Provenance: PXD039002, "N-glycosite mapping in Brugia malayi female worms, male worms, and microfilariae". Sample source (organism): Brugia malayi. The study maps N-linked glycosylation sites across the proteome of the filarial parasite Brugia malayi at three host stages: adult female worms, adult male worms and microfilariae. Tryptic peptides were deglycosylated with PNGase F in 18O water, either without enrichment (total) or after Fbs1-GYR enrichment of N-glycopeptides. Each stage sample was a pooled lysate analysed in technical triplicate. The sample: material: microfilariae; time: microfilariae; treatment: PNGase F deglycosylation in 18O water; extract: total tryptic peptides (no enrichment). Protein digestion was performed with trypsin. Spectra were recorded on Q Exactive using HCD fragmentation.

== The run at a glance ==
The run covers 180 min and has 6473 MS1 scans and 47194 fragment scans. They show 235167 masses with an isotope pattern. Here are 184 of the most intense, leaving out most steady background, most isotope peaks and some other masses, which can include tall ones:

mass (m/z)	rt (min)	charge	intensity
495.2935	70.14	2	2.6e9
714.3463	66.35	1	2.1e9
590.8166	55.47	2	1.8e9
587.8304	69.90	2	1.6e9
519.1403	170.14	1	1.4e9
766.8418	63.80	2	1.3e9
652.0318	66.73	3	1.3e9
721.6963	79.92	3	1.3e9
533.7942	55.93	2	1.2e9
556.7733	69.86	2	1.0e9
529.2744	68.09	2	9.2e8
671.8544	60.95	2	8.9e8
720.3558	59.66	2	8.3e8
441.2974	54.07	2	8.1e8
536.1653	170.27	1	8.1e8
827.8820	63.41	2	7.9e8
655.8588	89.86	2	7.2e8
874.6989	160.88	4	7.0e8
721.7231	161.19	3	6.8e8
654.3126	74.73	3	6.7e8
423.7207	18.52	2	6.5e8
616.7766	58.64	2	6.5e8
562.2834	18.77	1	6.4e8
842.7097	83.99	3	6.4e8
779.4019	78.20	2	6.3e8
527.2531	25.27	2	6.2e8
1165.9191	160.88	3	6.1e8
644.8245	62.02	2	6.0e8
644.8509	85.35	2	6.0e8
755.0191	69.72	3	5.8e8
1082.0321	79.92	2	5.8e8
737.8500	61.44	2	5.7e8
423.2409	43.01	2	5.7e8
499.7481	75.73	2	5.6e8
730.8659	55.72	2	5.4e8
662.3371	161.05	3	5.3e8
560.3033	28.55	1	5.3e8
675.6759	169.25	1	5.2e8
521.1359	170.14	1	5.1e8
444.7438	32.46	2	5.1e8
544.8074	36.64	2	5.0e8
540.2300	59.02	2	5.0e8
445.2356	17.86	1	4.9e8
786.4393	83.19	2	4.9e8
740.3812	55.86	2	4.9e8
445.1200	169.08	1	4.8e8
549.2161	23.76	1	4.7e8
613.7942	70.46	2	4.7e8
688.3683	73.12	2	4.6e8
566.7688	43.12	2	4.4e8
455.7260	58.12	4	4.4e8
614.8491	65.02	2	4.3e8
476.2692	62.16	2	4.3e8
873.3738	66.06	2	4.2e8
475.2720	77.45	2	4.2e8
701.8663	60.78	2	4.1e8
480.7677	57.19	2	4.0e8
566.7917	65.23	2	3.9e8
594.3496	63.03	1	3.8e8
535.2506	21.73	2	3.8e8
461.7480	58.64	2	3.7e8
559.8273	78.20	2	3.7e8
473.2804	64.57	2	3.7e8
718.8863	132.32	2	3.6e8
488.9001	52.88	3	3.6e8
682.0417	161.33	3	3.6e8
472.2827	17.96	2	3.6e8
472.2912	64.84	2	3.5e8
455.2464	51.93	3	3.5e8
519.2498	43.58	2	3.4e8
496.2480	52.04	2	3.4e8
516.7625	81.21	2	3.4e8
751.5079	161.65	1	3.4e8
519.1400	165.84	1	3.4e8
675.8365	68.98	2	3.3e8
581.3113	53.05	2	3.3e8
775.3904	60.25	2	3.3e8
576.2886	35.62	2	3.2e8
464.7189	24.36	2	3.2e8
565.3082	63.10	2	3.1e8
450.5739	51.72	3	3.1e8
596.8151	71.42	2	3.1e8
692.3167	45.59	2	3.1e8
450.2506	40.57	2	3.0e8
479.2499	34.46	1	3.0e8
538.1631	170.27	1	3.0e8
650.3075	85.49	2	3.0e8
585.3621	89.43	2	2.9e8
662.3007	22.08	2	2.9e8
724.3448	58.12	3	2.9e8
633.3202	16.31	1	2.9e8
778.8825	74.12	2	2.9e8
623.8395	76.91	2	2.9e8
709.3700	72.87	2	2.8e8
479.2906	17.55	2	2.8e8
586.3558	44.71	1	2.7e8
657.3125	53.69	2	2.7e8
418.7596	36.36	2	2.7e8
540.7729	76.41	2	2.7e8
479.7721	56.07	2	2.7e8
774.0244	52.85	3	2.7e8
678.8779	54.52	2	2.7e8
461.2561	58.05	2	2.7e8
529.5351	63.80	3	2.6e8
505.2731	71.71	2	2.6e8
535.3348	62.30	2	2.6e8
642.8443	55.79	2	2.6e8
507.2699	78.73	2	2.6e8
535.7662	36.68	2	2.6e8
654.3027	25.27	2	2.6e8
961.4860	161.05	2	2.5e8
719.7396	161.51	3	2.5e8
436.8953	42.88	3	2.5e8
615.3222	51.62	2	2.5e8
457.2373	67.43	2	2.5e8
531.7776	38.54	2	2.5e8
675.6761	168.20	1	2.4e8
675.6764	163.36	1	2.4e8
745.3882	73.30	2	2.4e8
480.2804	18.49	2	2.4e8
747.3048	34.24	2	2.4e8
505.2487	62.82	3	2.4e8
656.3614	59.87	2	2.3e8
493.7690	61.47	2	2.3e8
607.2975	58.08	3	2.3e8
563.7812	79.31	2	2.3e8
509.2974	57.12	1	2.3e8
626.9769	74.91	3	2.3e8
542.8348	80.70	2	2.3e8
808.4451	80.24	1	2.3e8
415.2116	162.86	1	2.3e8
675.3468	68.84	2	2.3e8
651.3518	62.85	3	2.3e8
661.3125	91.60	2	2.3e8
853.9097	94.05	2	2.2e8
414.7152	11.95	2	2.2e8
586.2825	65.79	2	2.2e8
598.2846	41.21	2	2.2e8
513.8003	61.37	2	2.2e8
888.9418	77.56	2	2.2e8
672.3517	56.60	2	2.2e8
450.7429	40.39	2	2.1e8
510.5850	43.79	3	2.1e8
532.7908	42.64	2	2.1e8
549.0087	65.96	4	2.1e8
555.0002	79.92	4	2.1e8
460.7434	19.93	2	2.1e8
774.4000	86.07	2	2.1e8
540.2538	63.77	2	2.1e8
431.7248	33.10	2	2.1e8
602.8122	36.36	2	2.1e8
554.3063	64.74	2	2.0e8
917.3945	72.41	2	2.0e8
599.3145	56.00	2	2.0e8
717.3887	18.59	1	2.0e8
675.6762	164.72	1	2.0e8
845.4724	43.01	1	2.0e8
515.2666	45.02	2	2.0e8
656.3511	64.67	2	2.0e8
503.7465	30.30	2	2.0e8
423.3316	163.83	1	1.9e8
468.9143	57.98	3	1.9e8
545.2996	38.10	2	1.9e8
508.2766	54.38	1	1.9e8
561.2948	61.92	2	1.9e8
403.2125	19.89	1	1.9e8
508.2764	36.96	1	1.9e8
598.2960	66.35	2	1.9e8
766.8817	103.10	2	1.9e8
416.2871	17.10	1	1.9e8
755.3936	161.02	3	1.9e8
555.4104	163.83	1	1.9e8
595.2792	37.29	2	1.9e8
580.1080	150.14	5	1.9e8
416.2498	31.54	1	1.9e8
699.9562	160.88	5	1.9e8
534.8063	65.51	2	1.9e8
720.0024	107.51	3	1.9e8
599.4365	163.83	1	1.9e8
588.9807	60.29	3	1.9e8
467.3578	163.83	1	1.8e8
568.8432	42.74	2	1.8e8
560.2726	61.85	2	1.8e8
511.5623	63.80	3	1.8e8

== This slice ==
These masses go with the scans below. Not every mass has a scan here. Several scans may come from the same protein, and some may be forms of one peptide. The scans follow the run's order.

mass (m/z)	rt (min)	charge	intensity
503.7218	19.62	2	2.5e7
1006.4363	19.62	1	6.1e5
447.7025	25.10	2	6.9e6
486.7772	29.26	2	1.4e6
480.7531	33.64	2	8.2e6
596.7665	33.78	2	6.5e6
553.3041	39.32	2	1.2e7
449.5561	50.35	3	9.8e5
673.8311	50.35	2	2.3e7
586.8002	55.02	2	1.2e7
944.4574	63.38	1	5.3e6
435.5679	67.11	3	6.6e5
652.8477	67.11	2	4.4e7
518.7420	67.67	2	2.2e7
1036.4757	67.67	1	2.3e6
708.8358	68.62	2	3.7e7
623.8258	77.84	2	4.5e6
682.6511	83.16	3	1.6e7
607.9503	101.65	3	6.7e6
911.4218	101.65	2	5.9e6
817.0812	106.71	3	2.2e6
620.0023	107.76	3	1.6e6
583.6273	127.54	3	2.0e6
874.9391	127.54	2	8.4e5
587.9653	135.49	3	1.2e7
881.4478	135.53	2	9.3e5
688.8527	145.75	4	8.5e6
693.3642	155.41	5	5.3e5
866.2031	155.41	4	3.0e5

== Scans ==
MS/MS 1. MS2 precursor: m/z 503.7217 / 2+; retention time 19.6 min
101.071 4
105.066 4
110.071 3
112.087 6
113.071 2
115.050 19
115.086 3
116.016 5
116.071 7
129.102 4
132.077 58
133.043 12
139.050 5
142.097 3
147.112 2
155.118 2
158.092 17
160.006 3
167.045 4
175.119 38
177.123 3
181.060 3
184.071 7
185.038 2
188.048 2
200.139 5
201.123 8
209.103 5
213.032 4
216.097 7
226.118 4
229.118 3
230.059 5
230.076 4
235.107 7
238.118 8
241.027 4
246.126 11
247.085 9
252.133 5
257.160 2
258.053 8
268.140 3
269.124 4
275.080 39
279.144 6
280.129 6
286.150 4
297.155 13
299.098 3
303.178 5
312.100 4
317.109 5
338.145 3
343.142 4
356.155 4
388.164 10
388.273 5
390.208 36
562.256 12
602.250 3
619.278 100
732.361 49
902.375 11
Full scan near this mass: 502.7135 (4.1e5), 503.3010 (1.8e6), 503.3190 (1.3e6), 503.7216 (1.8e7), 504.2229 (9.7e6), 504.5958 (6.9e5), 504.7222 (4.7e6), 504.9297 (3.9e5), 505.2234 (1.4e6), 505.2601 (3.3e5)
Peptide call: NC(cam)IGGDSQR (99%)
Source protein: Bm5980 (bma-ucr-2.3, A0A0H5RZB9)
Annotation: Q immonium at 101.071 | R-NH3 immonium at 112.087 | GG internal at 115.050 | C(cam) immonium at 133.043 | y1-NH3 at 158.092 | y1 at 175.119 | SQ internal at 216.097 | GGD internal at 230.076 | a2 at 247.085 | b2-NH3 at 258.053 | b2 at 275.080 | y2-NH3 at 286.150 | y2 at 303.178 | GGDS internal at 317.109 | b3 at 388.164 | y3 at 390.208 | y5 at 562.256 | y6-NH3 at 602.250 | y6 at 619.278 | y7 at 732.361

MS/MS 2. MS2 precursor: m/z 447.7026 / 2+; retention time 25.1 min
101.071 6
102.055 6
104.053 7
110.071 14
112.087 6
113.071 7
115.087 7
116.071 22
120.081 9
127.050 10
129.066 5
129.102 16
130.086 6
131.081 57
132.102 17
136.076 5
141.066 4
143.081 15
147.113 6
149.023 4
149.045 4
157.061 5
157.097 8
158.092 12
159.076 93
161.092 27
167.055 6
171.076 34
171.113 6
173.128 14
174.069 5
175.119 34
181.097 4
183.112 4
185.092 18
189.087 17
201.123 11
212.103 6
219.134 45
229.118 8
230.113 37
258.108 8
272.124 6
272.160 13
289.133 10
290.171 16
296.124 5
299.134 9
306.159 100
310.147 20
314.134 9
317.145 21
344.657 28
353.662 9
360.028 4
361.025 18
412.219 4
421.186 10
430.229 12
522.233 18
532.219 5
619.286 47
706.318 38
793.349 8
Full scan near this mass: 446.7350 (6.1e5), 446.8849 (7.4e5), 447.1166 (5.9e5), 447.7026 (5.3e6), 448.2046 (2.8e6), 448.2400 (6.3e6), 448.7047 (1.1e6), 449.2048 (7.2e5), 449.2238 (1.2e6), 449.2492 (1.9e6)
Peptide call: TSSPTDMR (99%)
Source protein: T-complex protein 1 subunit beta (bma-cct-2, A0A0K0IYP3)
Annotation: M immonium at 104.053 | R-NH3 immonium at 112.087 | SP-CO internal at 157.097 | y1-NH3 at 158.092 | a2 at 161.092 | b2-H2O at 171.076 | y1 at 175.119 | SP internal at 185.092 | b2 at 189.087 | b3-H2O at 258.108 | SSP internal at 272.124 | y2-NH3 at 289.133 | PTD-H2O internal at 296.124 | y2 at 306.159 | y5^2+ at 310.147 | PTD internal at 314.134 | y6-H2O^2+ at 344.657 | y6^2+ at 353.662 | y3 at 421.186 | y4 at 522.233 | y5 at 619.286 | y6 at 706.318 | y7 at 793.349

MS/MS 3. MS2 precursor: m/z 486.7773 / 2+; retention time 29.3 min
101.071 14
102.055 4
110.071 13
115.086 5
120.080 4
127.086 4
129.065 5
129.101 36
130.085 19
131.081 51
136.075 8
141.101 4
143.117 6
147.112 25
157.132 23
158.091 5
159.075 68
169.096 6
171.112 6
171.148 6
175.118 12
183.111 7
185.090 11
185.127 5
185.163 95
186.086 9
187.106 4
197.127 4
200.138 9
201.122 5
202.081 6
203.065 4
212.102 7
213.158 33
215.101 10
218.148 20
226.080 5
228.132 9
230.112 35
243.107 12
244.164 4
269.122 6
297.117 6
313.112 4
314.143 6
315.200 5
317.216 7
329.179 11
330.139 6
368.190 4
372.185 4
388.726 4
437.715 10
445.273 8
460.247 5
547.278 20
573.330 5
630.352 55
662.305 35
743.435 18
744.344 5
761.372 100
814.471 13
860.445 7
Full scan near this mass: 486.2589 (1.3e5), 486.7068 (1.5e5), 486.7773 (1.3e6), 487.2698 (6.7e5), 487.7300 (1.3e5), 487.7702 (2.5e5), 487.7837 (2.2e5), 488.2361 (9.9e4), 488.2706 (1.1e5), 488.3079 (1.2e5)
Peptide call: SAAIGQGAVAK (99%)
Source protein: Bm5980 (bma-ucr-2.3, A0A0H5RZB9)
Annotation: Q immonium at 101.071 | y1-H2O at 129.101 | y1-NH3 at 130.085 | a2 at 131.081 | y1 at 147.112 | b2 at 159.075 | y2-H2O at 200.138 | y2-NH3 at 201.122 | b3-H2O at 212.102 | y2 at 218.148 | GAV internal at 228.132 | b3 at 230.112 | GQG internal at 243.107 | GQGA internal at 314.143 | y3 at 317.216 | y5 at 445.273 | y6 at 573.330 | y7 at 630.352 | y8 at 743.435 | y9 at 814.471

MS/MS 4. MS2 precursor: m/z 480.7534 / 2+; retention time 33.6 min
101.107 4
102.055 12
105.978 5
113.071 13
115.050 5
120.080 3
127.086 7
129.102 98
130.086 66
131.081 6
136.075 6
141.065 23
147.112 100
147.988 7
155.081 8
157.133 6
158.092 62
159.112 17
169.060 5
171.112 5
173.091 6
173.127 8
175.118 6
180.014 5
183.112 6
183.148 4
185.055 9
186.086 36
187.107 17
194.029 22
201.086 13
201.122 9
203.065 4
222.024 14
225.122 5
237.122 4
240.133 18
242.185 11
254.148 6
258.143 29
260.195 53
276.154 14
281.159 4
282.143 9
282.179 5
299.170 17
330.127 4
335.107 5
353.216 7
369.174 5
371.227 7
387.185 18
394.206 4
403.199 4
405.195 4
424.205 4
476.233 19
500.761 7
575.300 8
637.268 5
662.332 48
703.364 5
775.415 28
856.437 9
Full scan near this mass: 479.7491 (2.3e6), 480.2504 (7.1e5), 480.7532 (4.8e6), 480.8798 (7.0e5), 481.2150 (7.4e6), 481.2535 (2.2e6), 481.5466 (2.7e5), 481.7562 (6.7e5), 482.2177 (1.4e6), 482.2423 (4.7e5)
Peptide call: NAISVAEEK (99%)
Source protein: Bm5980 (bma-ucr-2.3, A0A0H5RZB9)
Annotation: K immonium at 101.107 | E immonium at 102.055 | y1-H2O at 129.102 | y1-NH3 at 130.086 | y1 at 147.112 | a2 at 158.092 | SV-CO internal at 159.112 | b2-NH3 at 169.060 | VA internal at 171.112 | AE-CO internal at 173.091 | IS-CO internal at 173.127 | IS-H2O internal at 183.112 | b2 at 186.086 | SV internal at 187.107 | AE internal at 201.086 | IS internal at 201.122 | y2-H2O at 258.143 | y2 at 276.154 | b3-H2O at 281.159 | b3-NH3 at 282.143 | b3 at 299.170 | AEE internal at 330.127 | b4-NH3 at 369.174 | AISV internal at 371.227 | y3-H2O at 387.185 | y3 at 405.195 | y4 at 476.233 | y5 at 575.300 | y6 at 662.332 | y7 at 775.415

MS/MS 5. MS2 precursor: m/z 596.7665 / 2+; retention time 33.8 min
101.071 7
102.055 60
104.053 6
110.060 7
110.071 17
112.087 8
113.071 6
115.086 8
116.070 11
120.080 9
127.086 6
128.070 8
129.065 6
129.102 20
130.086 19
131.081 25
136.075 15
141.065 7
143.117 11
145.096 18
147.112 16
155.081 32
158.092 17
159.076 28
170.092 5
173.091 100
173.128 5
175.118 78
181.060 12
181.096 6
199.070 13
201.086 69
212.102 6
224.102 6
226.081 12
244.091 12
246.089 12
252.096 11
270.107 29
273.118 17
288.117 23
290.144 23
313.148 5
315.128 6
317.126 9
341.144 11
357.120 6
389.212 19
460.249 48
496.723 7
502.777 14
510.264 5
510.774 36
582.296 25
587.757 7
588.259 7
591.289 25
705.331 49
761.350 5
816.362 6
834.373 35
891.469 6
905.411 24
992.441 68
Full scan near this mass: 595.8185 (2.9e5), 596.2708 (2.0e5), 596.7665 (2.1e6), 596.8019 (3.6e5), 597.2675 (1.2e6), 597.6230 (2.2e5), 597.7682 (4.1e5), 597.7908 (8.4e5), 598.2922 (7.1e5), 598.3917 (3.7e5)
Peptide call: AESAENMAVDR (99%)
Source protein: Bm5980 (bma-ucr-2.3, A0A0H5RZB9)
Annotation: E immonium at 102.055 | M immonium at 104.053 | R-NH3 immonium at 112.087 | SA-CO internal at 131.081 | SA-H2O internal at 141.065 | y1-NH3 at 158.092 | SA internal at 159.076 | a2 at 173.091 | y1 at 175.118 | b2 at 201.086 | EN-H2O internal at 226.081 | EN internal at 244.091 | NM internal at 246.089 | b3-H2O at 270.107 | y2-NH3 at 273.118 | b3 at 288.117 | y2 at 290.144 | AEN internal at 315.128 | NMA internal at 317.126 | b4-H2O at 341.144 | y3 at 389.212 | y4 at 460.249 | y9^2+ at 496.723 | prec-H2O^2+ at 587.757 | prec-H2O^2+ 13C at 588.259 | y5 at 591.289 | y6 at 705.331 | y7-H2O at 816.362 | y7 at 834.373 | y8 at 905.411 | y9 at 992.441

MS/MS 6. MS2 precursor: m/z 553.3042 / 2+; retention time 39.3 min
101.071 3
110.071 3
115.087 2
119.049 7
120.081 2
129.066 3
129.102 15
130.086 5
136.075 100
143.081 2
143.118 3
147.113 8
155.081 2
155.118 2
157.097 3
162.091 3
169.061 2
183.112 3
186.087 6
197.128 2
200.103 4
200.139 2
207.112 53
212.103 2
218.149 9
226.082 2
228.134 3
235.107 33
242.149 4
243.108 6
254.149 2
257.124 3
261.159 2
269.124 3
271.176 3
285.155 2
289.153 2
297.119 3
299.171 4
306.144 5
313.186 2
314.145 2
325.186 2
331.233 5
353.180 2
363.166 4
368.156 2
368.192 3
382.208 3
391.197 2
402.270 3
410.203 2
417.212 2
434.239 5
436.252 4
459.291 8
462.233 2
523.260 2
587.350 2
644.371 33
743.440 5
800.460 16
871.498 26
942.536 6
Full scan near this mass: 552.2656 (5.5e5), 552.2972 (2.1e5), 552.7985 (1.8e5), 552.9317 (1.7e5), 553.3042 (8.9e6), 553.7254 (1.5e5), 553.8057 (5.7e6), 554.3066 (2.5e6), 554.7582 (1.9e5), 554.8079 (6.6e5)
Peptide call: YAAGVGQGALAK (99%)
Source protein: Bm5980 (bma-ucr-2.3, A0A0H5RZB9)
Annotation: Q immonium at 101.071 | AA-CO internal at 115.087 | AG internal at 129.066 | y1-H2O at 129.102 | y1-NH3 at 130.086 | Y immonium at 136.075 | AA internal at 143.081 | y1 at 147.113 | GV internal at 157.097 | GQ internal at 186.087 | AAG internal at 200.103 | y2-H2O at 200.139 | a2 at 207.112 | y2 at 218.149 | AGV internal at 228.134 | b2 at 235.107 | GAL internal at 242.149 | GQG internal at 243.108 | QGA internal at 257.124 | VGQ internal at 285.155 | AAGV internal at 299.171 | b3 at 306.144 | GALA internal at 313.186 | GQGA internal at 314.145 | y3 at 331.233 | b4 at 363.166 | y4 at 402.270 | a5 at 434.239 | y10^2+ at 436.252 | y5 at 459.291 | b5 at 462.233 | y6 at 587.350 | y7 at 644.371 | y8 at 743.440 | y9 at 800.460 | y10 at 871.498 | y11 at 942.536

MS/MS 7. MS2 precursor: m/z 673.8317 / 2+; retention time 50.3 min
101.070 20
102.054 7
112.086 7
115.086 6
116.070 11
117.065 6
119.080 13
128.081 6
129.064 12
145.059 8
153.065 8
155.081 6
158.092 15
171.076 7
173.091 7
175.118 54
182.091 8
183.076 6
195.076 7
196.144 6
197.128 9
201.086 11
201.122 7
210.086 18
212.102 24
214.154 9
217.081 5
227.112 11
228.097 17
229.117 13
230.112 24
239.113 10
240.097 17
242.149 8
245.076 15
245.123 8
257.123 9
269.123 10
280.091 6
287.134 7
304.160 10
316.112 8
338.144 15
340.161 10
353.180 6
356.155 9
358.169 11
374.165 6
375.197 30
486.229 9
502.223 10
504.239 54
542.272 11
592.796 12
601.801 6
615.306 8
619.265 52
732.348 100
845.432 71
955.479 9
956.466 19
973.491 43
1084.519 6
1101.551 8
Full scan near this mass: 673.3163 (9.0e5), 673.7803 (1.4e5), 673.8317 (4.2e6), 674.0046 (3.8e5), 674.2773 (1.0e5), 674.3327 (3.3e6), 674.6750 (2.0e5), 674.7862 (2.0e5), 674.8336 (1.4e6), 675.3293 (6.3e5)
Peptide call: GSTQQILDEAER (99%)
Source protein: T-complex protein 1 subunit beta (bma-cct-2, A0A0K0IYP3)
Annotation: Q immonium at 101.070 | E immonium at 102.054 | R-NH3 immonium at 112.086 | a2 at 117.065 | b2 at 145.059 | y1-NH3 at 158.092 | EA-CO internal at 173.091 | y1 at 175.118 | EA-H2O internal at 183.076 | EA internal at 201.086 | LD-CO internal at 201.122 | TQ-H2O internal at 212.102 | QI-CO internal at 214.154 | DE-CO internal at 217.081 | b3-H2O at 228.097 | LD internal at 229.117 | TQ internal at 230.112 | QI internal at 242.149 | DE internal at 245.076 | QQ internal at 257.123 | y2-NH3 at 287.134 | y2 at 304.160 | DEA internal at 316.112 | b4-H2O at 356.155 | y3-NH3 at 358.169 | b4 at 374.165 | y3 at 375.197 | y4-H2O at 486.229 | b5 at 502.223 | y4 at 504.239 | y9-H2O^2+ at 542.272 | y10-H2O^2+ at 592.796 | y10^2+ at 601.801 | b6 at 615.306 | y5 at 619.265 | y6 at 732.348 | y7 at 845.432 | y8-H2O at 955.479 | y8-NH3 at 956.466 | y8 at 973.491 | y9-NH3 at 1084.519 | y9 at 1101.551

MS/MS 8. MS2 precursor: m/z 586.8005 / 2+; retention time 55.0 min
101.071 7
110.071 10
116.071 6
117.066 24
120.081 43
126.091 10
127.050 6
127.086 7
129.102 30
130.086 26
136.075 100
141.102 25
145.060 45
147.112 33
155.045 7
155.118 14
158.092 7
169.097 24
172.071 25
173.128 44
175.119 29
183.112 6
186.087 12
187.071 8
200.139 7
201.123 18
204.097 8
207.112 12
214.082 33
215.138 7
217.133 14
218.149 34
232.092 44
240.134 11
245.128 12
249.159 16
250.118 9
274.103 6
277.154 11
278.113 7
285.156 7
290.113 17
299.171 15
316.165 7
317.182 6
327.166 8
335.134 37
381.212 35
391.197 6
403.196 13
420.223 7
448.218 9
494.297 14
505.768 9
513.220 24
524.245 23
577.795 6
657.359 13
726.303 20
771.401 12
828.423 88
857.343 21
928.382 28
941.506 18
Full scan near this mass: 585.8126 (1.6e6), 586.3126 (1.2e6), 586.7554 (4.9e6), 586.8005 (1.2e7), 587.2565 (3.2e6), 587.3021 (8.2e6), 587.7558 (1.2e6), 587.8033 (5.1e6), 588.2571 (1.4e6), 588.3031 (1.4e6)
Peptide call: SGSLGNYLYAK (99%)
Source protein: Bm5980 (bma-ucr-2.3, A0A0H5RZB9)
Annotation: a2 at 117.066 | b2-H2O at 127.050 | y1-H2O at 129.102 | y1-NH3 at 130.086 | Y immonium at 136.075 | b2 at 145.060 | y1 at 147.112 | GN internal at 172.071 | y2-H2O at 200.139 | y2-NH3 at 201.123 | a3 at 204.097 | b3-H2O at 214.082 | y2 at 218.149 | b3 at 232.092 | YL-CO internal at 249.159 | NY-CO internal at 250.118 | YL internal at 277.154 | NY internal at 278.113 | LGN internal at 285.156 | b4-H2O at 327.166 | GNY internal at 335.134 | y3 at 381.212 | NYL internal at 391.197 | LGNY internal at 448.218 | y4 at 494.297 | y9-H2O^2+ at 505.768 | prec-H2O^2+ at 577.795 | y5 at 657.359 | y6 at 771.401 | y7 at 828.423 | y8 at 941.506
Likely also present: FPAMSDAYDR, 2+, precursor 586.76. Ions: y1 at 175.119 | b2 at 245.128 | b3 at 316.165 | y4 at 524.245 | y6 at 726.303 | y7 at 857.343 | y8 at 928.382

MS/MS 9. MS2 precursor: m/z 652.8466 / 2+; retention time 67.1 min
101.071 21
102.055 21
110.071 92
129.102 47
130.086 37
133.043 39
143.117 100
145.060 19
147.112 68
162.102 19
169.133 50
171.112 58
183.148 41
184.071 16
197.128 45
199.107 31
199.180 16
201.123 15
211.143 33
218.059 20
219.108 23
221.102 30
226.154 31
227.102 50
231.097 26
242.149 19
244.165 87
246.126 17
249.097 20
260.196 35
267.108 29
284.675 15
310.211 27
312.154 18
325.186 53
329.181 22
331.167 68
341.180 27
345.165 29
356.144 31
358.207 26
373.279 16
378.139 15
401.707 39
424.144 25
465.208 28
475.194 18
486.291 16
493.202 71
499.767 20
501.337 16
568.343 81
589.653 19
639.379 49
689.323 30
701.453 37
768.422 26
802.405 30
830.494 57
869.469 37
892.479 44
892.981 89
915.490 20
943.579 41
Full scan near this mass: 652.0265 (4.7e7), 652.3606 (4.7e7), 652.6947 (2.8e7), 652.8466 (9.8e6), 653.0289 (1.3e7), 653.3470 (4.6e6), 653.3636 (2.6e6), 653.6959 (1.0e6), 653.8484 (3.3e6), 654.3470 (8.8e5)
Peptide call: GSGC(cam)LESIQIIK (99%)
Source protein: T-complex protein 1 subunit beta (bma-cct-2, A0A0K0IYP3)
Annotation: Q immonium at 101.071 | E immonium at 102.055 | y1-H2O at 129.102 | y1-NH3 at 130.086 | C(cam) immonium at 133.043 | b2 at 145.060 | y1 at 147.112 | b3-H2O at 184.071 | y2 at 260.196 | y3 at 373.279 | b5 at 475.194 | y4 at 501.337 | y6 at 701.453 | y7 at 830.494 | y8 at 943.579

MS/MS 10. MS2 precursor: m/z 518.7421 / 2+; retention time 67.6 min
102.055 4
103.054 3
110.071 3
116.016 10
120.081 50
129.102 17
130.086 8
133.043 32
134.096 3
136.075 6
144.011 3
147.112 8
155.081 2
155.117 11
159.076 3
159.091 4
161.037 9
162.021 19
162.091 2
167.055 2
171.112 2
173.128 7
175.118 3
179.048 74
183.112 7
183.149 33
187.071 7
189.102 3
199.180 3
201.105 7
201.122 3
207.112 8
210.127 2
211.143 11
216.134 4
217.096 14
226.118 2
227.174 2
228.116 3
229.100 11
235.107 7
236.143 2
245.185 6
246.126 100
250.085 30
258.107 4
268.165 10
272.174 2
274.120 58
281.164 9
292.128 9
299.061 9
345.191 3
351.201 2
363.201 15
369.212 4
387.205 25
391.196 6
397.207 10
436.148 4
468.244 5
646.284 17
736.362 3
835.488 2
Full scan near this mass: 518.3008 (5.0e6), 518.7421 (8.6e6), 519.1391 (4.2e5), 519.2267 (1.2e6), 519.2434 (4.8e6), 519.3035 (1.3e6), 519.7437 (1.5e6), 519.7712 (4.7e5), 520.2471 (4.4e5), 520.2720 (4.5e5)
Peptide call: FSGVPIGEAC(cam) (99%)
Source protein: T-complex protein 1 subunit beta (bma-cct-2, A0A0K0IYP3)
Annotation: E immonium at 102.055 | F immonium at 120.081 | C(cam) immonium at 133.043 | y1-H2O at 161.037 | y1 at 179.048 | a2 at 207.112 | b2-H2O at 217.096 | b2 at 235.107 | y2 at 250.085 | GEA internal at 258.107 | PIG internal at 268.165 | b3-H2O at 274.120 | b3 at 292.128 | a4 at 363.201 | b4 at 391.196 | PIGE internal at 397.207 | y4 at 436.148 | PIGEA internal at 468.244 | y6 at 646.284

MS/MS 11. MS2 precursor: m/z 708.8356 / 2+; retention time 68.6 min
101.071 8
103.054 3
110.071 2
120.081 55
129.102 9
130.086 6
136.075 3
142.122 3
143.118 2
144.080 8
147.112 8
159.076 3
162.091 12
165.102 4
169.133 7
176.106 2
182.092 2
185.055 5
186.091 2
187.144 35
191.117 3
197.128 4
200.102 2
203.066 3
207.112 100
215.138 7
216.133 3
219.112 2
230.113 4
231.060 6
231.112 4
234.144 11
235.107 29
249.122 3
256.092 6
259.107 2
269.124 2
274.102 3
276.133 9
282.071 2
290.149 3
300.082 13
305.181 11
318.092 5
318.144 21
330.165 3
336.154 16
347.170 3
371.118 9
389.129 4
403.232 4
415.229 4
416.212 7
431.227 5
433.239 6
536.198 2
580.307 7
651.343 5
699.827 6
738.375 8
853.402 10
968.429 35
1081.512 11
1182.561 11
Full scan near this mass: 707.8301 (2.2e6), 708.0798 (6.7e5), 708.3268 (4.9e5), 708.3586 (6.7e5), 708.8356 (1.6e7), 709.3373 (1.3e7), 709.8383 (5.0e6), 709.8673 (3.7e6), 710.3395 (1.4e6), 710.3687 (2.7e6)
Peptide call: SFTIDDSAFQASK (99%)
Source protein: Bm5980 (bma-ucr-2.3, A0A0H5RZB9)
Annotation: Q immonium at 101.071 | F immonium at 120.081 | y1-H2O at 129.102 | y1-NH3 at 130.086 | y1 at 147.112 | SA internal at 159.076 | DS-H2O internal at 185.055 | TI-CO internal at 187.144 | AF-CO internal at 191.117 | TI-H2O internal at 197.128 | QA internal at 200.102 | DS internal at 203.066 | a2 at 207.112 | TI internal at 215.138 | y2-H2O at 216.133 | AF internal at 219.112 | DD internal at 231.060 | FT-H2O internal at 231.112 | y2 at 234.144 | b2 at 235.107 | FT internal at 249.122 | DSA-H2O internal at 256.092 | DSA internal at 274.102 | FQ internal at 276.133 | DDS-H2O internal at 300.082 | y3 at 305.181 | DDS internal at 318.092 | b3-H2O at 318.144 | TID internal at 330.165 | b3 at 336.154 | AFQ internal at 347.170 | DDSA internal at 389.129 | y4-H2O at 415.229 | y4-NH3 at 416.212 | b4-H2O at 431.227 | y4 at 433.239 | y5 at 580.307 | y6 at 651.343 | prec-H2O^2+ at 699.827 | y7 at 738.375 | y8 at 853.402 | y9 at 968.429 | y10 at 1081.512 | y11 at 1182.561

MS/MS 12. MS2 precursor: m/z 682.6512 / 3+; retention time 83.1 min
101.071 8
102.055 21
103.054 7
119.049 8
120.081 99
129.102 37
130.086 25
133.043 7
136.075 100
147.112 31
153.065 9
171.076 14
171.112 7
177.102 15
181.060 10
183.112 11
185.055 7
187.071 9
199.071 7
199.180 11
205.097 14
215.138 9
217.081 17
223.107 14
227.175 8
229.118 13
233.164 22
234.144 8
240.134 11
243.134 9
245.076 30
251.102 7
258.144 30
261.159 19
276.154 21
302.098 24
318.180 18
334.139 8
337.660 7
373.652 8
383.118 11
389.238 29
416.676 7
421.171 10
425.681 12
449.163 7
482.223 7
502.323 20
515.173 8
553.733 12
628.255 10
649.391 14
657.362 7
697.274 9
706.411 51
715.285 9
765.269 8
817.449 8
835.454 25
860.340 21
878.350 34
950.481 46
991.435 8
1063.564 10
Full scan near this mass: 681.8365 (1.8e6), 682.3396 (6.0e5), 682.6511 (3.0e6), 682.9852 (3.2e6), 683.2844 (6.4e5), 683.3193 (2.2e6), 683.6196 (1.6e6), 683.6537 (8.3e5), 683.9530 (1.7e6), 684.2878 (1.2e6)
Peptide call: (cam)-LGGSMDDSYLDEGFLLEK (40%); else LGGSM(cam)DDSYLDEGFLLEK (10%); else LGGSMDD(cam)SYLDEGFLLEK (10%); else LGGSMD(cam)DSYLDEGFLLEK (5%); else another sequence or form (35%)
Source protein: T-complex protein 1 subunit beta (bma-cct-2, A0A0K0IYP3), if the peptide is right
Annotation, assuming the first: E immonium at 102.055 | F immonium at 120.081 | y1-H2O at 129.102 | y1-NH3 at 130.086 | Y immonium at 136.075 | y1 at 147.112 | b1 at 171.112 | GF-CO internal at 177.102 | EG internal at 187.071 | LL-CO internal at 199.180 | GF internal at 205.097 | LE-CO internal at 215.138 | DE-CO internal at 217.081 | SY-CO internal at 223.107 | LL internal at 227.175 | LD internal at 229.118 | FL-CO internal at 233.164 | LE internal at 243.134 | DE internal at 245.076 | SY internal at 251.102 | y2-H2O at 258.144 | FL internal at 261.159 | y2 at 276.154 | DEG internal at 302.098 | GFL internal at 318.180 | EGF internal at 334.139 | y3 at 389.238 | DEGF internal at 449.163 | y4 at 502.323 | y5 at 649.391 | y6 at 706.411 | y7-H2O at 817.449 | y7 at 835.454 | y8 at 950.481 | y9 at 1063.564

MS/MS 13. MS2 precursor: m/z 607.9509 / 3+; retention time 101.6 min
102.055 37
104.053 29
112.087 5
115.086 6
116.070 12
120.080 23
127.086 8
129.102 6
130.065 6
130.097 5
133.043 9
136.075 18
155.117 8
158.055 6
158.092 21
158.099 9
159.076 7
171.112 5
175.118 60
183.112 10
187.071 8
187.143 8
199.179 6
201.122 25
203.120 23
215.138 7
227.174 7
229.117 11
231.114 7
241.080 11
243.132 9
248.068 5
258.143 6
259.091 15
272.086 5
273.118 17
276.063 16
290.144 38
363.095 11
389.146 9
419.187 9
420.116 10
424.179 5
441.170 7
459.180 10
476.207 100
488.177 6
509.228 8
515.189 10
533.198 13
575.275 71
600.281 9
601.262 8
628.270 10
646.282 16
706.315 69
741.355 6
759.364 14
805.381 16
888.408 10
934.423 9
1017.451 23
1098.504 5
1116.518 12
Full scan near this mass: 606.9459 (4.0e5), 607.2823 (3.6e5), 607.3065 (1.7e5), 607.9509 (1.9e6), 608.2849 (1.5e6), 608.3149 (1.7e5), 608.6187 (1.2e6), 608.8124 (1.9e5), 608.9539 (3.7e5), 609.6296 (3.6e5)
Peptide call: LGSC(cam)DLIEEVMVGEDR (99%)
Source protein: T-complex protein 1 subunit beta (bma-cct-2, A0A0K0IYP3)
Annotation: E immonium at 102.055 | M immonium at 104.053 | R-NH3 immonium at 112.087 | C(cam) immonium at 133.043 | y1-NH3 at 158.092 | GE-CO internal at 159.076 | b2 at 171.112 | y1 at 175.118 | GE internal at 187.071 | LI-CO internal at 199.179 | DL-CO internal at 201.122 | VM-CO internal at 203.120 | IE-CO internal at 215.138 | LI internal at 227.174 | DL internal at 229.117 | VM internal at 231.114 | EE-H2O internal at 241.080 | IE internal at 243.132 | SC(cam) internal at 248.068 | b3 at 258.143 | EE internal at 259.091 | y2-NH3 at 273.118 | C(cam)D internal at 276.063 | y2 at 290.144 | SC(cam)D internal at 363.095 | C(cam)DL internal at 389.146 | y3 at 419.187 | GSC(cam)D internal at 420.116 | y4-NH3 at 459.180 | y4 at 476.207 | b5-H2O at 515.189 | b5 at 533.198 | y5 at 575.275 | b6-H2O at 628.270 | b6 at 646.282 | y6 at 706.315 | b7-H2O at 741.355 | b7 at 759.364 | y7 at 805.381 | b8 at 888.408 | y8 at 934.423 | b9 at 1017.451 | b10-H2O at 1098.504 | b10 at 1116.518

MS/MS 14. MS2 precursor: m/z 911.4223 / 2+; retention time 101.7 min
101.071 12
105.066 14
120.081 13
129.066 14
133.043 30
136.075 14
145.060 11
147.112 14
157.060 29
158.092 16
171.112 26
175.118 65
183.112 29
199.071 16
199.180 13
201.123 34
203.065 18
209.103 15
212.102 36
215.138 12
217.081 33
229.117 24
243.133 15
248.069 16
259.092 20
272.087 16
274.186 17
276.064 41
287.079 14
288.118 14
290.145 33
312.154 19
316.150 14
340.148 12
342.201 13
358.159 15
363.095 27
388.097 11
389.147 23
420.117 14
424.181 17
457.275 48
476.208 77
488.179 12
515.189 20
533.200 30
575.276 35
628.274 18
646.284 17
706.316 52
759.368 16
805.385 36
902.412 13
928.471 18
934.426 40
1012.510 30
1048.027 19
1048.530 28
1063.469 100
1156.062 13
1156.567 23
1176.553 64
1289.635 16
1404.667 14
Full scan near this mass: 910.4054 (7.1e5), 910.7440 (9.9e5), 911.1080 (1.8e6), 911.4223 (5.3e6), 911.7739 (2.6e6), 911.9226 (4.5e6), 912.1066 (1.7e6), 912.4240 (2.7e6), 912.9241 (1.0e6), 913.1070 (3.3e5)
Same neutral mass as scan 13, in a different charge state and at about the same time. The peaks in common include scan 13's b7, y1, y2, y4, y5, y6, y7 and y8.
Peptide call: LGSC(cam)DLIEEVMVGEDR (99%)
Source protein: T-complex protein 1 subunit beta (bma-cct-2, A0A0K0IYP3)
Annotation: C(cam) immonium at 133.043 | GS internal at 145.060 | y1-NH3 at 158.092 | b2 at 171.112 | y1 at 175.118 | DL-CO internal at 201.123 | IE-CO internal at 215.138 | DL internal at 229.117 | IE internal at 243.133 | SC(cam) internal at 248.069 | EE internal at 259.092 | C(cam)D internal at 276.064 | y2 at 290.145 | EEV-H2O internal at 340.148 | DLI internal at 342.201 | EEV internal at 358.159 | SC(cam)D internal at 363.095 | C(cam)DL internal at 389.147 | GSC(cam)D internal at 420.117 | y4 at 476.208 | b5-H2O at 515.189 | b5 at 533.200 | y5 at 575.276 | b6-H2O at 628.274 | b6 at 646.284 | y6 at 706.316 | b7 at 759.368 | y7 at 805.385 | prec-H2O^2+ at 902.412 | y8 at 934.426 | y9 at 1063.469 | y10 at 1176.553 | y11 at 1289.635 | y12 at 1404.667

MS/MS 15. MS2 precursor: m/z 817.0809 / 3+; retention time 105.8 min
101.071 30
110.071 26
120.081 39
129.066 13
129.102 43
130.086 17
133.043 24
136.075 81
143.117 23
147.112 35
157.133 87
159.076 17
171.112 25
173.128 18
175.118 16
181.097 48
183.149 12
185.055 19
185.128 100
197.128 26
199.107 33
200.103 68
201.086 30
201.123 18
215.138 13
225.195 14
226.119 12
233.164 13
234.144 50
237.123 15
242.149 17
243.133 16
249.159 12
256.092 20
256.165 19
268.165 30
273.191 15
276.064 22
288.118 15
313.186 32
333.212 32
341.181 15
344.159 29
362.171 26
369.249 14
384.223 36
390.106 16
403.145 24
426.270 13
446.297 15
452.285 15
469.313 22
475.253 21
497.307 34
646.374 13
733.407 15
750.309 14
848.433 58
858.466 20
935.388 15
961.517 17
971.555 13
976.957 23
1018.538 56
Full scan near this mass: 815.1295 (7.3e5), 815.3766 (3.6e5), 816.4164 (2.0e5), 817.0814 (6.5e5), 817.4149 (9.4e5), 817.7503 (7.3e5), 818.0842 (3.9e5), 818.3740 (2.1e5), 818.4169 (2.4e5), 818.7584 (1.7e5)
Peptide call: ALAQLPTYIC(cam)DNAGLDSAEIVSK (99%)
Source protein: T-complex protein 1 subunit beta (bma-cct-2, A0A0K0IYP3)
Annotation: Q immonium at 101.071 | AG internal at 129.066 | y1-H2O at 129.102 | y1-NH3 at 130.086 | C(cam) immonium at 133.043 | Y immonium at 136.075 | GL-CO internal at 143.117 | y1 at 147.112 | a2 at 157.133 | SA internal at 159.076 | GL internal at 171.112 | PT-H2O internal at 181.097 | b2 at 185.128 | PT internal at 199.107 | AQ internal at 200.103 | AE internal at 201.086 | y4-NH3^2+ at 215.138 | y2 at 234.144 | QL internal at 242.149 | EI internal at 243.133 | b3 at 256.165 | C(cam)D internal at 276.064 | SAE internal at 288.118 | LAQ internal at 313.186 | y3 at 333.212 | PTY-H2O internal at 344.159 | PTY internal at 362.171 | b4 at 384.223 | C(cam)DN internal at 390.106 | DSAE internal at 403.145 | LAQL internal at 426.270 | y4 at 446.297 | a5 at 469.313 | LPTY internal at 475.253 | b5 at 497.307 | y6 at 646.374 | y7 at 733.407 | PTYIC(cam)D internal at 750.309 | y8 at 848.433 | b8 at 858.466 | y9 at 961.517 | b9 at 971.555 | y18^2+ at 976.957 | y10 at 1018.538

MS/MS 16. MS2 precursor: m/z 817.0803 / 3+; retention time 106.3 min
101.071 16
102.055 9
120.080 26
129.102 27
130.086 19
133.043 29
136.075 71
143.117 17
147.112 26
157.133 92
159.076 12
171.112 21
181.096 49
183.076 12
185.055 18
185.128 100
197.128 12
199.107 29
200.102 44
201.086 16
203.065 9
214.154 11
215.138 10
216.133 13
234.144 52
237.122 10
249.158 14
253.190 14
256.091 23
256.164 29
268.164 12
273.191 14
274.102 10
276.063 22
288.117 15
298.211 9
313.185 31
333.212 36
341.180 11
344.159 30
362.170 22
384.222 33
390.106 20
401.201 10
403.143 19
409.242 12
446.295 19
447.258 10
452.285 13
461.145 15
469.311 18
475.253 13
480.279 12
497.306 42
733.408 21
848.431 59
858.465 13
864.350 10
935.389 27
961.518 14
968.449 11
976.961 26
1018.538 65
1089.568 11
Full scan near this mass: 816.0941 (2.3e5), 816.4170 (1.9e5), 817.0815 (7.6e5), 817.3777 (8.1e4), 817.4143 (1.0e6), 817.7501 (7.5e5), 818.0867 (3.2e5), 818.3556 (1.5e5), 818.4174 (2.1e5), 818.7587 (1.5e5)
The same precursor as scan 15. Recurring here: scan 15's y2, y3, y4, y7, y8, y9, y10 and y18^2+.
Peptide call: ALAQLPTYIC(cam)DNAGLDSAEIVSK (99%)
Source protein: T-complex protein 1 subunit beta (bma-cct-2, A0A0K0IYP3)
Annotation: Q immonium at 101.071 | E immonium at 102.055 | y1-H2O at 129.102 | y1-NH3 at 130.086 | C(cam) immonium at 133.043 | Y immonium at 136.075 | GL-CO internal at 143.117 | y1 at 147.112 | a2 at 157.133 | SA internal at 159.076 | GL internal at 171.112 | PT-H2O internal at 181.096 | AE-H2O internal at 183.076 | DS-H2O internal at 185.055 | b2 at 185.128 | PT internal at 199.107 | AQ internal at 200.102 | AE internal at 201.086 | DS internal at 203.065 | y4-NH3^2+ at 215.138 | y2-H2O at 216.133 | y2 at 234.144 | DSA-H2O internal at 256.091 | b3 at 256.164 | DSA internal at 274.102 | C(cam)D internal at 276.063 | SAE internal at 288.117 | LAQ internal at 313.185 | y3 at 333.212 | PTY-H2O internal at 344.159 | PTY internal at 362.170 | b4 at 384.222 | C(cam)DN internal at 390.106 | SAEI internal at 401.201 | DSAE internal at 403.143 | y4 at 446.295 | C(cam)DNA internal at 461.145 | a5 at 469.311 | LPTY internal at 475.253 | b5-NH3 at 480.279 | b5 at 497.306 | y7 at 733.408 | y8 at 848.431 | b8 at 858.465 | y9 at 961.518 | y18-NH3^2+ at 968.449 | y18^2+ at 976.961 | y10 at 1018.538 | y11 at 1089.568

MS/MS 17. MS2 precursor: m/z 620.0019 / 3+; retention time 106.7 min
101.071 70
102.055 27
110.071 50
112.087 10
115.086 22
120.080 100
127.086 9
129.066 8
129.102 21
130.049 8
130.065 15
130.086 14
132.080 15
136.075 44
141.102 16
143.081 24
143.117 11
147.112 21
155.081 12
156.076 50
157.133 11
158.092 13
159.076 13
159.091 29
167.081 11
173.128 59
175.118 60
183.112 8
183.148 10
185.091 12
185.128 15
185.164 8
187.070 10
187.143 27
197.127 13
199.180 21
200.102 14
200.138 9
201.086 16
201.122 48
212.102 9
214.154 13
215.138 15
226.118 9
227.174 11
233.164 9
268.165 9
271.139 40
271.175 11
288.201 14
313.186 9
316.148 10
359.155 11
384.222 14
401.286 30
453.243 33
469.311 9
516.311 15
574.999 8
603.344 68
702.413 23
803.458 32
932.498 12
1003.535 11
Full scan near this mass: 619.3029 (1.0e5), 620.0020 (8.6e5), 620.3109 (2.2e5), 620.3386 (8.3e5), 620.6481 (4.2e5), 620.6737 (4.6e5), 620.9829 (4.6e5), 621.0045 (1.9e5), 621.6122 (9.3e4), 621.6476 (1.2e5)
Peptide call: AAQILATGEAETVSDLLR (99%)
Source protein: Bm5980 (bma-ucr-2.3, A0A0H5RZB9)
Annotation: Q immonium at 101.071 | E immonium at 102.055 | R-NH3 immonium at 112.087 | a2 at 115.086 | b2 at 143.081 | y1-NH3 at 158.092 | y1 at 175.118 | b3 at 271.139 | y2-NH3 at 271.175 | y2 at 288.201 | AQI internal at 313.186 | SDL internal at 316.148 | ATGE internal at 359.155 | b4 at 384.222 | y3 at 401.286 | y4 at 516.311 | y5 at 603.344 | y6 at 702.413 | y7 at 803.458 | y8 at 932.498 | y9 at 1003.535

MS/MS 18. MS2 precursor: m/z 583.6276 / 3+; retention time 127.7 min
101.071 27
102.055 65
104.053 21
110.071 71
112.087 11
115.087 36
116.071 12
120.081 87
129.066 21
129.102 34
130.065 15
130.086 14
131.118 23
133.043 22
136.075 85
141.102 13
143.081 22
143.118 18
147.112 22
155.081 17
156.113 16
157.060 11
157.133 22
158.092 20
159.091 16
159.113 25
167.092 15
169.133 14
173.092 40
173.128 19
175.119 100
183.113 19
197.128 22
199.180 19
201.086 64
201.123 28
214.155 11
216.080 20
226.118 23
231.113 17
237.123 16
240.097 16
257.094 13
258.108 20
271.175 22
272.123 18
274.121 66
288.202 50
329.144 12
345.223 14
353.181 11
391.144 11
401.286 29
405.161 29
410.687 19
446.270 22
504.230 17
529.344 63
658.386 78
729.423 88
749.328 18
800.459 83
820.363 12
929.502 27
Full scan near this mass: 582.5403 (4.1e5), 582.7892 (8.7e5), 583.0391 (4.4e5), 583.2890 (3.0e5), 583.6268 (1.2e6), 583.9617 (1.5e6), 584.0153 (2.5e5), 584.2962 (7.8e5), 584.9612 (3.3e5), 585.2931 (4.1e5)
Peptide call: LC(cam)MVSSAAEAAEQILR (99%)
Source protein: T-complex protein 1 subunit beta (bma-cct-2, A0A0K0IYP3)
Annotation: Q immonium at 101.071 | E immonium at 102.055 | M immonium at 104.053 | R-NH3 immonium at 112.087 | C(cam) immonium at 133.043 | y1-NH3 at 158.092 | y1 at 175.119 | y2-NH3 at 271.175 | AAE internal at 272.123 | b2 at 274.121 | y2 at 288.202 | AEQ internal at 329.144 | C(cam)MV internal at 391.144 | y3 at 401.286 | b3 at 405.161 | b4 at 504.230 | y4 at 529.344 | y5 at 658.386 | y6 at 729.423 | b7 at 749.328 | y7 at 800.459 | b8 at 820.363 | y8 at 929.502

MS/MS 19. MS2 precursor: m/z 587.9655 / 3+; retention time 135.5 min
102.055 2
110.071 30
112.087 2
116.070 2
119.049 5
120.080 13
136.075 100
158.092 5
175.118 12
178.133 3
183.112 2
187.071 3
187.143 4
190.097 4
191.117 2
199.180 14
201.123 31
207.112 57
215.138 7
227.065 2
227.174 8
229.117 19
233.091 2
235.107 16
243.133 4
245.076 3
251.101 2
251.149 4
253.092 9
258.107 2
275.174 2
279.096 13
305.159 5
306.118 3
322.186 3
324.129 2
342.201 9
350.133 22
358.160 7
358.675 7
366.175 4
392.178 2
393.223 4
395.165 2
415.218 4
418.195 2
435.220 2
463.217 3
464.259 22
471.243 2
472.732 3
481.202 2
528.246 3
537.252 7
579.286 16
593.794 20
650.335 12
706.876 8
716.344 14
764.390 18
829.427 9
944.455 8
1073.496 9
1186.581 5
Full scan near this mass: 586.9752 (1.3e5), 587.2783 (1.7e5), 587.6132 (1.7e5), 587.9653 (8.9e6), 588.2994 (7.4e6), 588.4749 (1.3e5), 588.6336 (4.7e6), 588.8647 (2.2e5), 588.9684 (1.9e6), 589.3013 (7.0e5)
Peptide call: AYDLLLEDLHDAAFR (99%)
Source protein: Bm5980 (bma-ucr-2.3, A0A0H5RZB9)
Annotation: E immonium at 102.055 | H immonium at 110.071 | R-NH3 immonium at 112.087 | F immonium at 120.080 | Y immonium at 136.075 | y1-NH3 at 158.092 | y1 at 175.118 | DA internal at 187.071 | LL-CO internal at 199.180 | DL-CO internal at 201.123 | a2 at 207.112 | LE-CO internal at 215.138 | ED-H2O internal at 227.065 | LL internal at 227.174 | DL internal at 229.117 | b2 at 235.107 | LE internal at 243.133 | ED internal at 245.076 | YD-CO internal at 251.101 | LH internal at 251.149 | HD internal at 253.092 | DAA internal at 258.107 | YD internal at 279.096 | y2-NH3 at 305.159 | y2 at 322.186 | HDA internal at 324.129 | DLL internal at 342.201 | b3 at 350.133 | LED internal at 358.160 | y6^2+ at 358.675 | DLH internal at 366.175 | YDL internal at 392.178 | y3 at 393.223 | HDAA internal at 395.165 | y7^2+ at 415.218 | a4 at 435.220 | b4 at 463.217 | y4 at 464.259 | LLED internal at 471.243 | y8^2+ at 472.732 | DLHD internal at 481.202 | y9-H2O^2+ at 528.246 | y9^2+ at 537.252 | y5 at 579.286 | y10^2+ at 593.794 | y11^2+ at 650.335 | y12^2+ at 706.876 | y6 at 716.344 | y13^2+ at 764.390 | y7 at 829.427 | y8 at 944.455 | y9 at 1073.496 | y10 at 1186.581

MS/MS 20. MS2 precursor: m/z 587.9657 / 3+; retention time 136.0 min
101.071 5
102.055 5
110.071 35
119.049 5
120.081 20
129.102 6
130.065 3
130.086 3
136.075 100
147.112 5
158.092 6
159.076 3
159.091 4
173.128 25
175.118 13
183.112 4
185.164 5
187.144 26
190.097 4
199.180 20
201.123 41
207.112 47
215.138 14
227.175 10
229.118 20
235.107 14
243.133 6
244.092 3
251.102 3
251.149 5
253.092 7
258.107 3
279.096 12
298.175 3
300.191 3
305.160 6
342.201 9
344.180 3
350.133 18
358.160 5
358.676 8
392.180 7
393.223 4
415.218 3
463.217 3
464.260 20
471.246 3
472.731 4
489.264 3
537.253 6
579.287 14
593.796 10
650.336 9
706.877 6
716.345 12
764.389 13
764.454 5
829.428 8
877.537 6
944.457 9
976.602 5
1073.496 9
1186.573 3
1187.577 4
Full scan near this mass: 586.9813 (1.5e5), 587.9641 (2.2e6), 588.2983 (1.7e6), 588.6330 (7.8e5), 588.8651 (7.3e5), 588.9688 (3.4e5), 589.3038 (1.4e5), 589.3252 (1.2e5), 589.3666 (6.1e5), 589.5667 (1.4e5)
The same precursor as scan 19. The peaks in common include that scan's y8^2+, y9, y9^2+, y10, y10^2+, y11^2+, y12^2+ and y13^2+.
Peptide call: AYDLLLEDLHDAAFR (99%)
Source protein: Bm5980 (bma-ucr-2.3, A0A0H5RZB9)
Annotation: E immonium at 102.055 | H immonium at 110.071 | F immonium at 120.081 | Y immonium at 136.075 | y1-NH3 at 158.092 | y1 at 175.118 | LL-CO internal at 199.180 | a2 at 207.112 | LE-CO internal at 215.138 | LL internal at 227.175 | DL internal at 229.118 | b2 at 235.107 | LE internal at 243.133 | YD-CO internal at 251.102 | LH internal at 251.149 | HD internal at 253.092 | DAA internal at 258.107 | YD internal at 279.096 | y2-NH3 at 305.160 | DLL internal at 342.201 | b3 at 350.133 | LED internal at 358.160 | y6^2+ at 358.676 | YDL internal at 392.180 | y3 at 393.223 | y7^2+ at 415.218 | b4 at 463.217 | y4 at 464.260 | LLED internal at 471.246 | y8^2+ at 472.731 | y9^2+ at 537.253 | y5 at 579.287 | y10^2+ at 593.796 | y11^2+ at 650.336 | y12^2+ at 706.877 | y6 at 716.345 | y13^2+ at 764.389 | y7 at 829.428 | y8 at 944.457 | y9 at 1073.496 | y10 at 1186.573 | y10 13C at 1187.577
Likely also present: SLVLLDYLIK, 2+, precursor 588.87. Ions: y1 at 147.112 | b2 at 201.123 | b3 at 300.191 | y6 at 764.454 | y7 at 877.537 | y8 at 976.602

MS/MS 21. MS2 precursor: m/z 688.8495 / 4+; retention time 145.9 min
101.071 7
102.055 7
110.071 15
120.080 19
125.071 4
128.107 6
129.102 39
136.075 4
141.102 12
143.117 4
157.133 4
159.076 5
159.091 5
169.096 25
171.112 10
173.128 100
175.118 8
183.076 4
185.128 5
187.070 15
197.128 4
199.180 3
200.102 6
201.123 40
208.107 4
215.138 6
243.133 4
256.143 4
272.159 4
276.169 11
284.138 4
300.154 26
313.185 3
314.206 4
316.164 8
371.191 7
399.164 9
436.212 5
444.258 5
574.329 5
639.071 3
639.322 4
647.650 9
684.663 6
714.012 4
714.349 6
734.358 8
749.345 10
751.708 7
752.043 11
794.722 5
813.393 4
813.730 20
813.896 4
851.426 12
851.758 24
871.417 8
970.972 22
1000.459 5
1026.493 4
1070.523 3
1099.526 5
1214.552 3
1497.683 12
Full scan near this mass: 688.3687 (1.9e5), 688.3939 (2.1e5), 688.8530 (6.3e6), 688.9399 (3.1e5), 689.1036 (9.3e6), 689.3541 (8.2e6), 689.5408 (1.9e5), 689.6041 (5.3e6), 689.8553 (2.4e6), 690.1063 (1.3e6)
Peptide call: SLLGELAQPAFKPWDVEHC(cam)NATLR (99%)
Source protein: Bm5980 (bma-ucr-2.3, A0A0H5RZB9)
Annotation: Q immonium at 101.071 | E immonium at 102.055 | H immonium at 110.071 | F immonium at 120.080 | PA-CO internal at 141.102 | LG-CO internal at 143.117 | LA-CO internal at 157.133 | GE-CO internal at 159.076 | W immonium at 159.091 | PA internal at 169.096 | LG internal at 171.112 | a2 at 173.128 | y1 at 175.118 | LA internal at 185.128 | GE internal at 187.070 | TL-H2O internal at 197.128 | AQ internal at 200.102 | b2 at 201.123 | TL internal at 215.138 | EL internal at 243.133 | PW-CO internal at 256.143 | FK internal at 276.169 | PW internal at 284.138 | LGE internal at 300.154 | LAQ internal at 313.185 | b3 at 314.206 | PAF internal at 316.164 | GELA internal at 371.191 | PWD internal at 399.164 | y7^2+ at 436.212 | PAFK internal at 444.258 | y5 at 574.329 | y16^3+ at 647.650 | y18^3+ at 714.012 | y18^3+ 13C at 714.349 | y6 at 734.358 | y12^2+ at 749.345 | y19^3+ at 751.708 | y19^3+ 13C at 752.043 | y20^3+ at 794.722 | y13^2+ at 813.393 | y21^3+ at 813.730 | y13^2+ 13C at 813.896 | y22^3+ at 851.426 | y22^3+ 13C at 851.758 | y7 at 871.417 | y16^2+ at 970.972 | y8 at 1000.459 | y17-NH3^2+ at 1026.493 | y18^2+ at 1070.523 | y9 at 1099.526 | y10 at 1214.552 | y12 at 1497.683

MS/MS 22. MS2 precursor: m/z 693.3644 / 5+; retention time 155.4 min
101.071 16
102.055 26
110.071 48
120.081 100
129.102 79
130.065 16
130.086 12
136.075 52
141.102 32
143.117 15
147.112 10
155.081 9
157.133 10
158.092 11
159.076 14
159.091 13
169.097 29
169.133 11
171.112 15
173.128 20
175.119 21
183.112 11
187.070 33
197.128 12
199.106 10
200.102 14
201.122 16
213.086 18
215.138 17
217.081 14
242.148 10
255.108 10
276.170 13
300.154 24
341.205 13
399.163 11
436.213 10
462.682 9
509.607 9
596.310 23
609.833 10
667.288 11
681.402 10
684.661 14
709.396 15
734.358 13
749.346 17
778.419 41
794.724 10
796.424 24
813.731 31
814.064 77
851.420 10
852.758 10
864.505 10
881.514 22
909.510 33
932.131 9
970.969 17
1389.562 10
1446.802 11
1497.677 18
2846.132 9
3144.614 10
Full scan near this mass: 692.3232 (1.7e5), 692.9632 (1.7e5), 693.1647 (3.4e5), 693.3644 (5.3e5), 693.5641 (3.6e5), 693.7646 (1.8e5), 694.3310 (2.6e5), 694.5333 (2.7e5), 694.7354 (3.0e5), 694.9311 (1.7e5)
Peptide call: DRAPVGLSLLGELAQPAFKPWDVEHC(cam)NATLR via the M+2 peak (90%)
Source protein: Bm5980 (bma-ucr-2.3, A0A0H5RZB9)
Annotation: Q immonium at 101.071 | E immonium at 102.055 | H immonium at 110.071 | F immonium at 120.081 | y1-NH3 at 158.092 | W immonium at 159.091 | y1 at 175.119 | b2-NH3 at 255.108 | LGE internal at 300.154 | PWD internal at 399.163 | y7^2+ at 436.213 | b6 at 596.310 | a7 at 681.402 | b7 at 709.396 | y6 at 734.358 | y12^2+ at 749.346 | b8-H2O at 778.419 | y20^3+ at 794.724 | b8 at 796.424 | y21^3+ at 813.731 | y21^3+ 13C at 814.064 | y22^3+ at 851.420 | a9 at 881.514 | b9 at 909.510 | y16^2+ at 970.969 | y12 at 1497.677

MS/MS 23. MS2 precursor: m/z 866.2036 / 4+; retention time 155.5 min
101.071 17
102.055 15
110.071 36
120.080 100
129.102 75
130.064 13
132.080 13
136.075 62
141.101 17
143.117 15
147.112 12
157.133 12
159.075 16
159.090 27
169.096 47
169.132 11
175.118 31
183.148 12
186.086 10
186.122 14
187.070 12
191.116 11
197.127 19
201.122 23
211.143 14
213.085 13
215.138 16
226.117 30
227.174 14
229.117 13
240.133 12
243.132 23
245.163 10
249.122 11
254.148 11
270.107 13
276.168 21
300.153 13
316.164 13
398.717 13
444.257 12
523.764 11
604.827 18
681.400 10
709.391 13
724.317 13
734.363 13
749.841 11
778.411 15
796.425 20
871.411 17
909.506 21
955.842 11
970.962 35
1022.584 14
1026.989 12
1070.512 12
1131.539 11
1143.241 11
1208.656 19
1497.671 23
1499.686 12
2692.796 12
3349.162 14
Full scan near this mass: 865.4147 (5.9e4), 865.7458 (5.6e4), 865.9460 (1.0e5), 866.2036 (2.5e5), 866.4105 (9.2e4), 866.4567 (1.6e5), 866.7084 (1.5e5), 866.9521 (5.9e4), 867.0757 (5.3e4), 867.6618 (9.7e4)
Peptide call: DRAPVGLSLLGELAQPAFKPWDVEHC(cam)NATLR via the M+1 peak (90%)
Source protein: Bm5980 (bma-ucr-2.3, A0A0H5RZB9)
Annotation: Q immonium at 101.071 | E immonium at 102.055 | H immonium at 110.071 | F immonium at 120.080 | W immonium at 159.090 | y1 at 175.118 | y3-H2O^2+ at 186.122 | PVG internal at 254.148 | LGE internal at 300.153 | PAF internal at 316.164 | b8^2+ at 398.717 | PAFK internal at 444.257 | b12^2+ at 604.827 | a7 at 681.400 | b7 at 709.391 | y6 at 734.363 | b8-H2O at 778.411 | b8 at 796.425 | y7 at 871.411 | b9 at 909.506 | y16^2+ at 970.962 | b10 at 1022.584 | y18^2+ at 1070.512 | b12 at 1208.656 | y12 at 1497.671

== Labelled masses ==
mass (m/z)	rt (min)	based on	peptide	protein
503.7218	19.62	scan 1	NC(cam)IGGDSQR	bma-ucr-2.3
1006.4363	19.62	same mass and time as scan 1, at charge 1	NC(cam)IGGDSQR	bma-ucr-2.3
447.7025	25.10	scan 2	TSSPTDMR	bma-cct-2
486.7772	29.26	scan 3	SAAIGQGAVAK	bma-ucr-2.3
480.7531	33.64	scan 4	NAISVAEEK	bma-ucr-2.3
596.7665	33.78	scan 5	AESAENMAVDR	bma-ucr-2.3
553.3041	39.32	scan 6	YAAGVGQGALAK	bma-ucr-2.3
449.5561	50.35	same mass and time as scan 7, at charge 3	GSTQQILDEAER	bma-cct-2
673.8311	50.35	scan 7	GSTQQILDEAER	bma-cct-2
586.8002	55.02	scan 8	SGSLGNYLYAK	bma-ucr-2.3
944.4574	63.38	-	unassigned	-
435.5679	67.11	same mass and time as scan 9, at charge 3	GSGC(cam)LESIQIIK	bma-cct-2
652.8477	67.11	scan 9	GSGC(cam)LESIQIIK	bma-cct-2
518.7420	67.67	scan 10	FSGVPIGEAC(cam)	bma-cct-2
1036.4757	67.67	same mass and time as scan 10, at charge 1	FSGVPIGEAC(cam)	bma-cct-2
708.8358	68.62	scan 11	SFTIDDSAFQASK	bma-ucr-2.3
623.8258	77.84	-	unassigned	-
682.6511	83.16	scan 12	(cam)-LGGSMDDSYLDEGFLLEK (only a guess)	bma-cct-2, if the peptide is right
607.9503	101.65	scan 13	LGSC(cam)DLIEEVMVGEDR	bma-cct-2
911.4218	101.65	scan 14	LGSC(cam)DLIEEVMVGEDR	bma-cct-2
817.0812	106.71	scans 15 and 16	ALAQLPTYIC(cam)DNAGLDSAEIVSK	bma-cct-2
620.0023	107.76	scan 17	AAQILATGEAETVSDLLR	bma-ucr-2.3
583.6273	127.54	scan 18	LC(cam)MVSSAAEAAEQILR	bma-cct-2
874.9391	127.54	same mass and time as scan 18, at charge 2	LC(cam)MVSSAAEAAEQILR	bma-cct-2
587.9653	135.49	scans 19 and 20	AYDLLLEDLHDAAFR	bma-ucr-2.3
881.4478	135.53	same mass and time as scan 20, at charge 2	AYDLLLEDLHDAAFR	bma-ucr-2.3
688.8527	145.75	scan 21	SLLGELAQPAFKPWDVEHC(cam)NATLR	bma-ucr-2.3
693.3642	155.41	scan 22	DRAPVGLSLLGELAQPAFKPWDVEHC(cam)NATLR via the M+2 peak	bma-ucr-2.3
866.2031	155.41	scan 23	DRAPVGLSLLGELAQPAFKPWDVEHC(cam)NATLR via the M+1 peak	bma-ucr-2.3

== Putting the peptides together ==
- Scans 1, 3, 4, 5, 6, 8, 11, 17, 19, 20, 21, 22 and 23: 11 peptides of Bm5980 (bma-ucr-2.3, A0A0H5RZB9). These scans cover residues 22-30, 76-84, 119-149, 157-182, 279-301, 351-363 and 374-402 of its 440 residues.
- Scans 2, 7, 9, 10, 13, 14, 15, 16 and 18: 7 peptides of T-complex protein 1 subunit beta (bma-cct-2, A0A0K0IYP3). These scans cover residues 143-150, 186-197, 337-352, 356-365, 371-382, 436-458 and 495-510 of its 529 residues. Scan 12 may belong here too.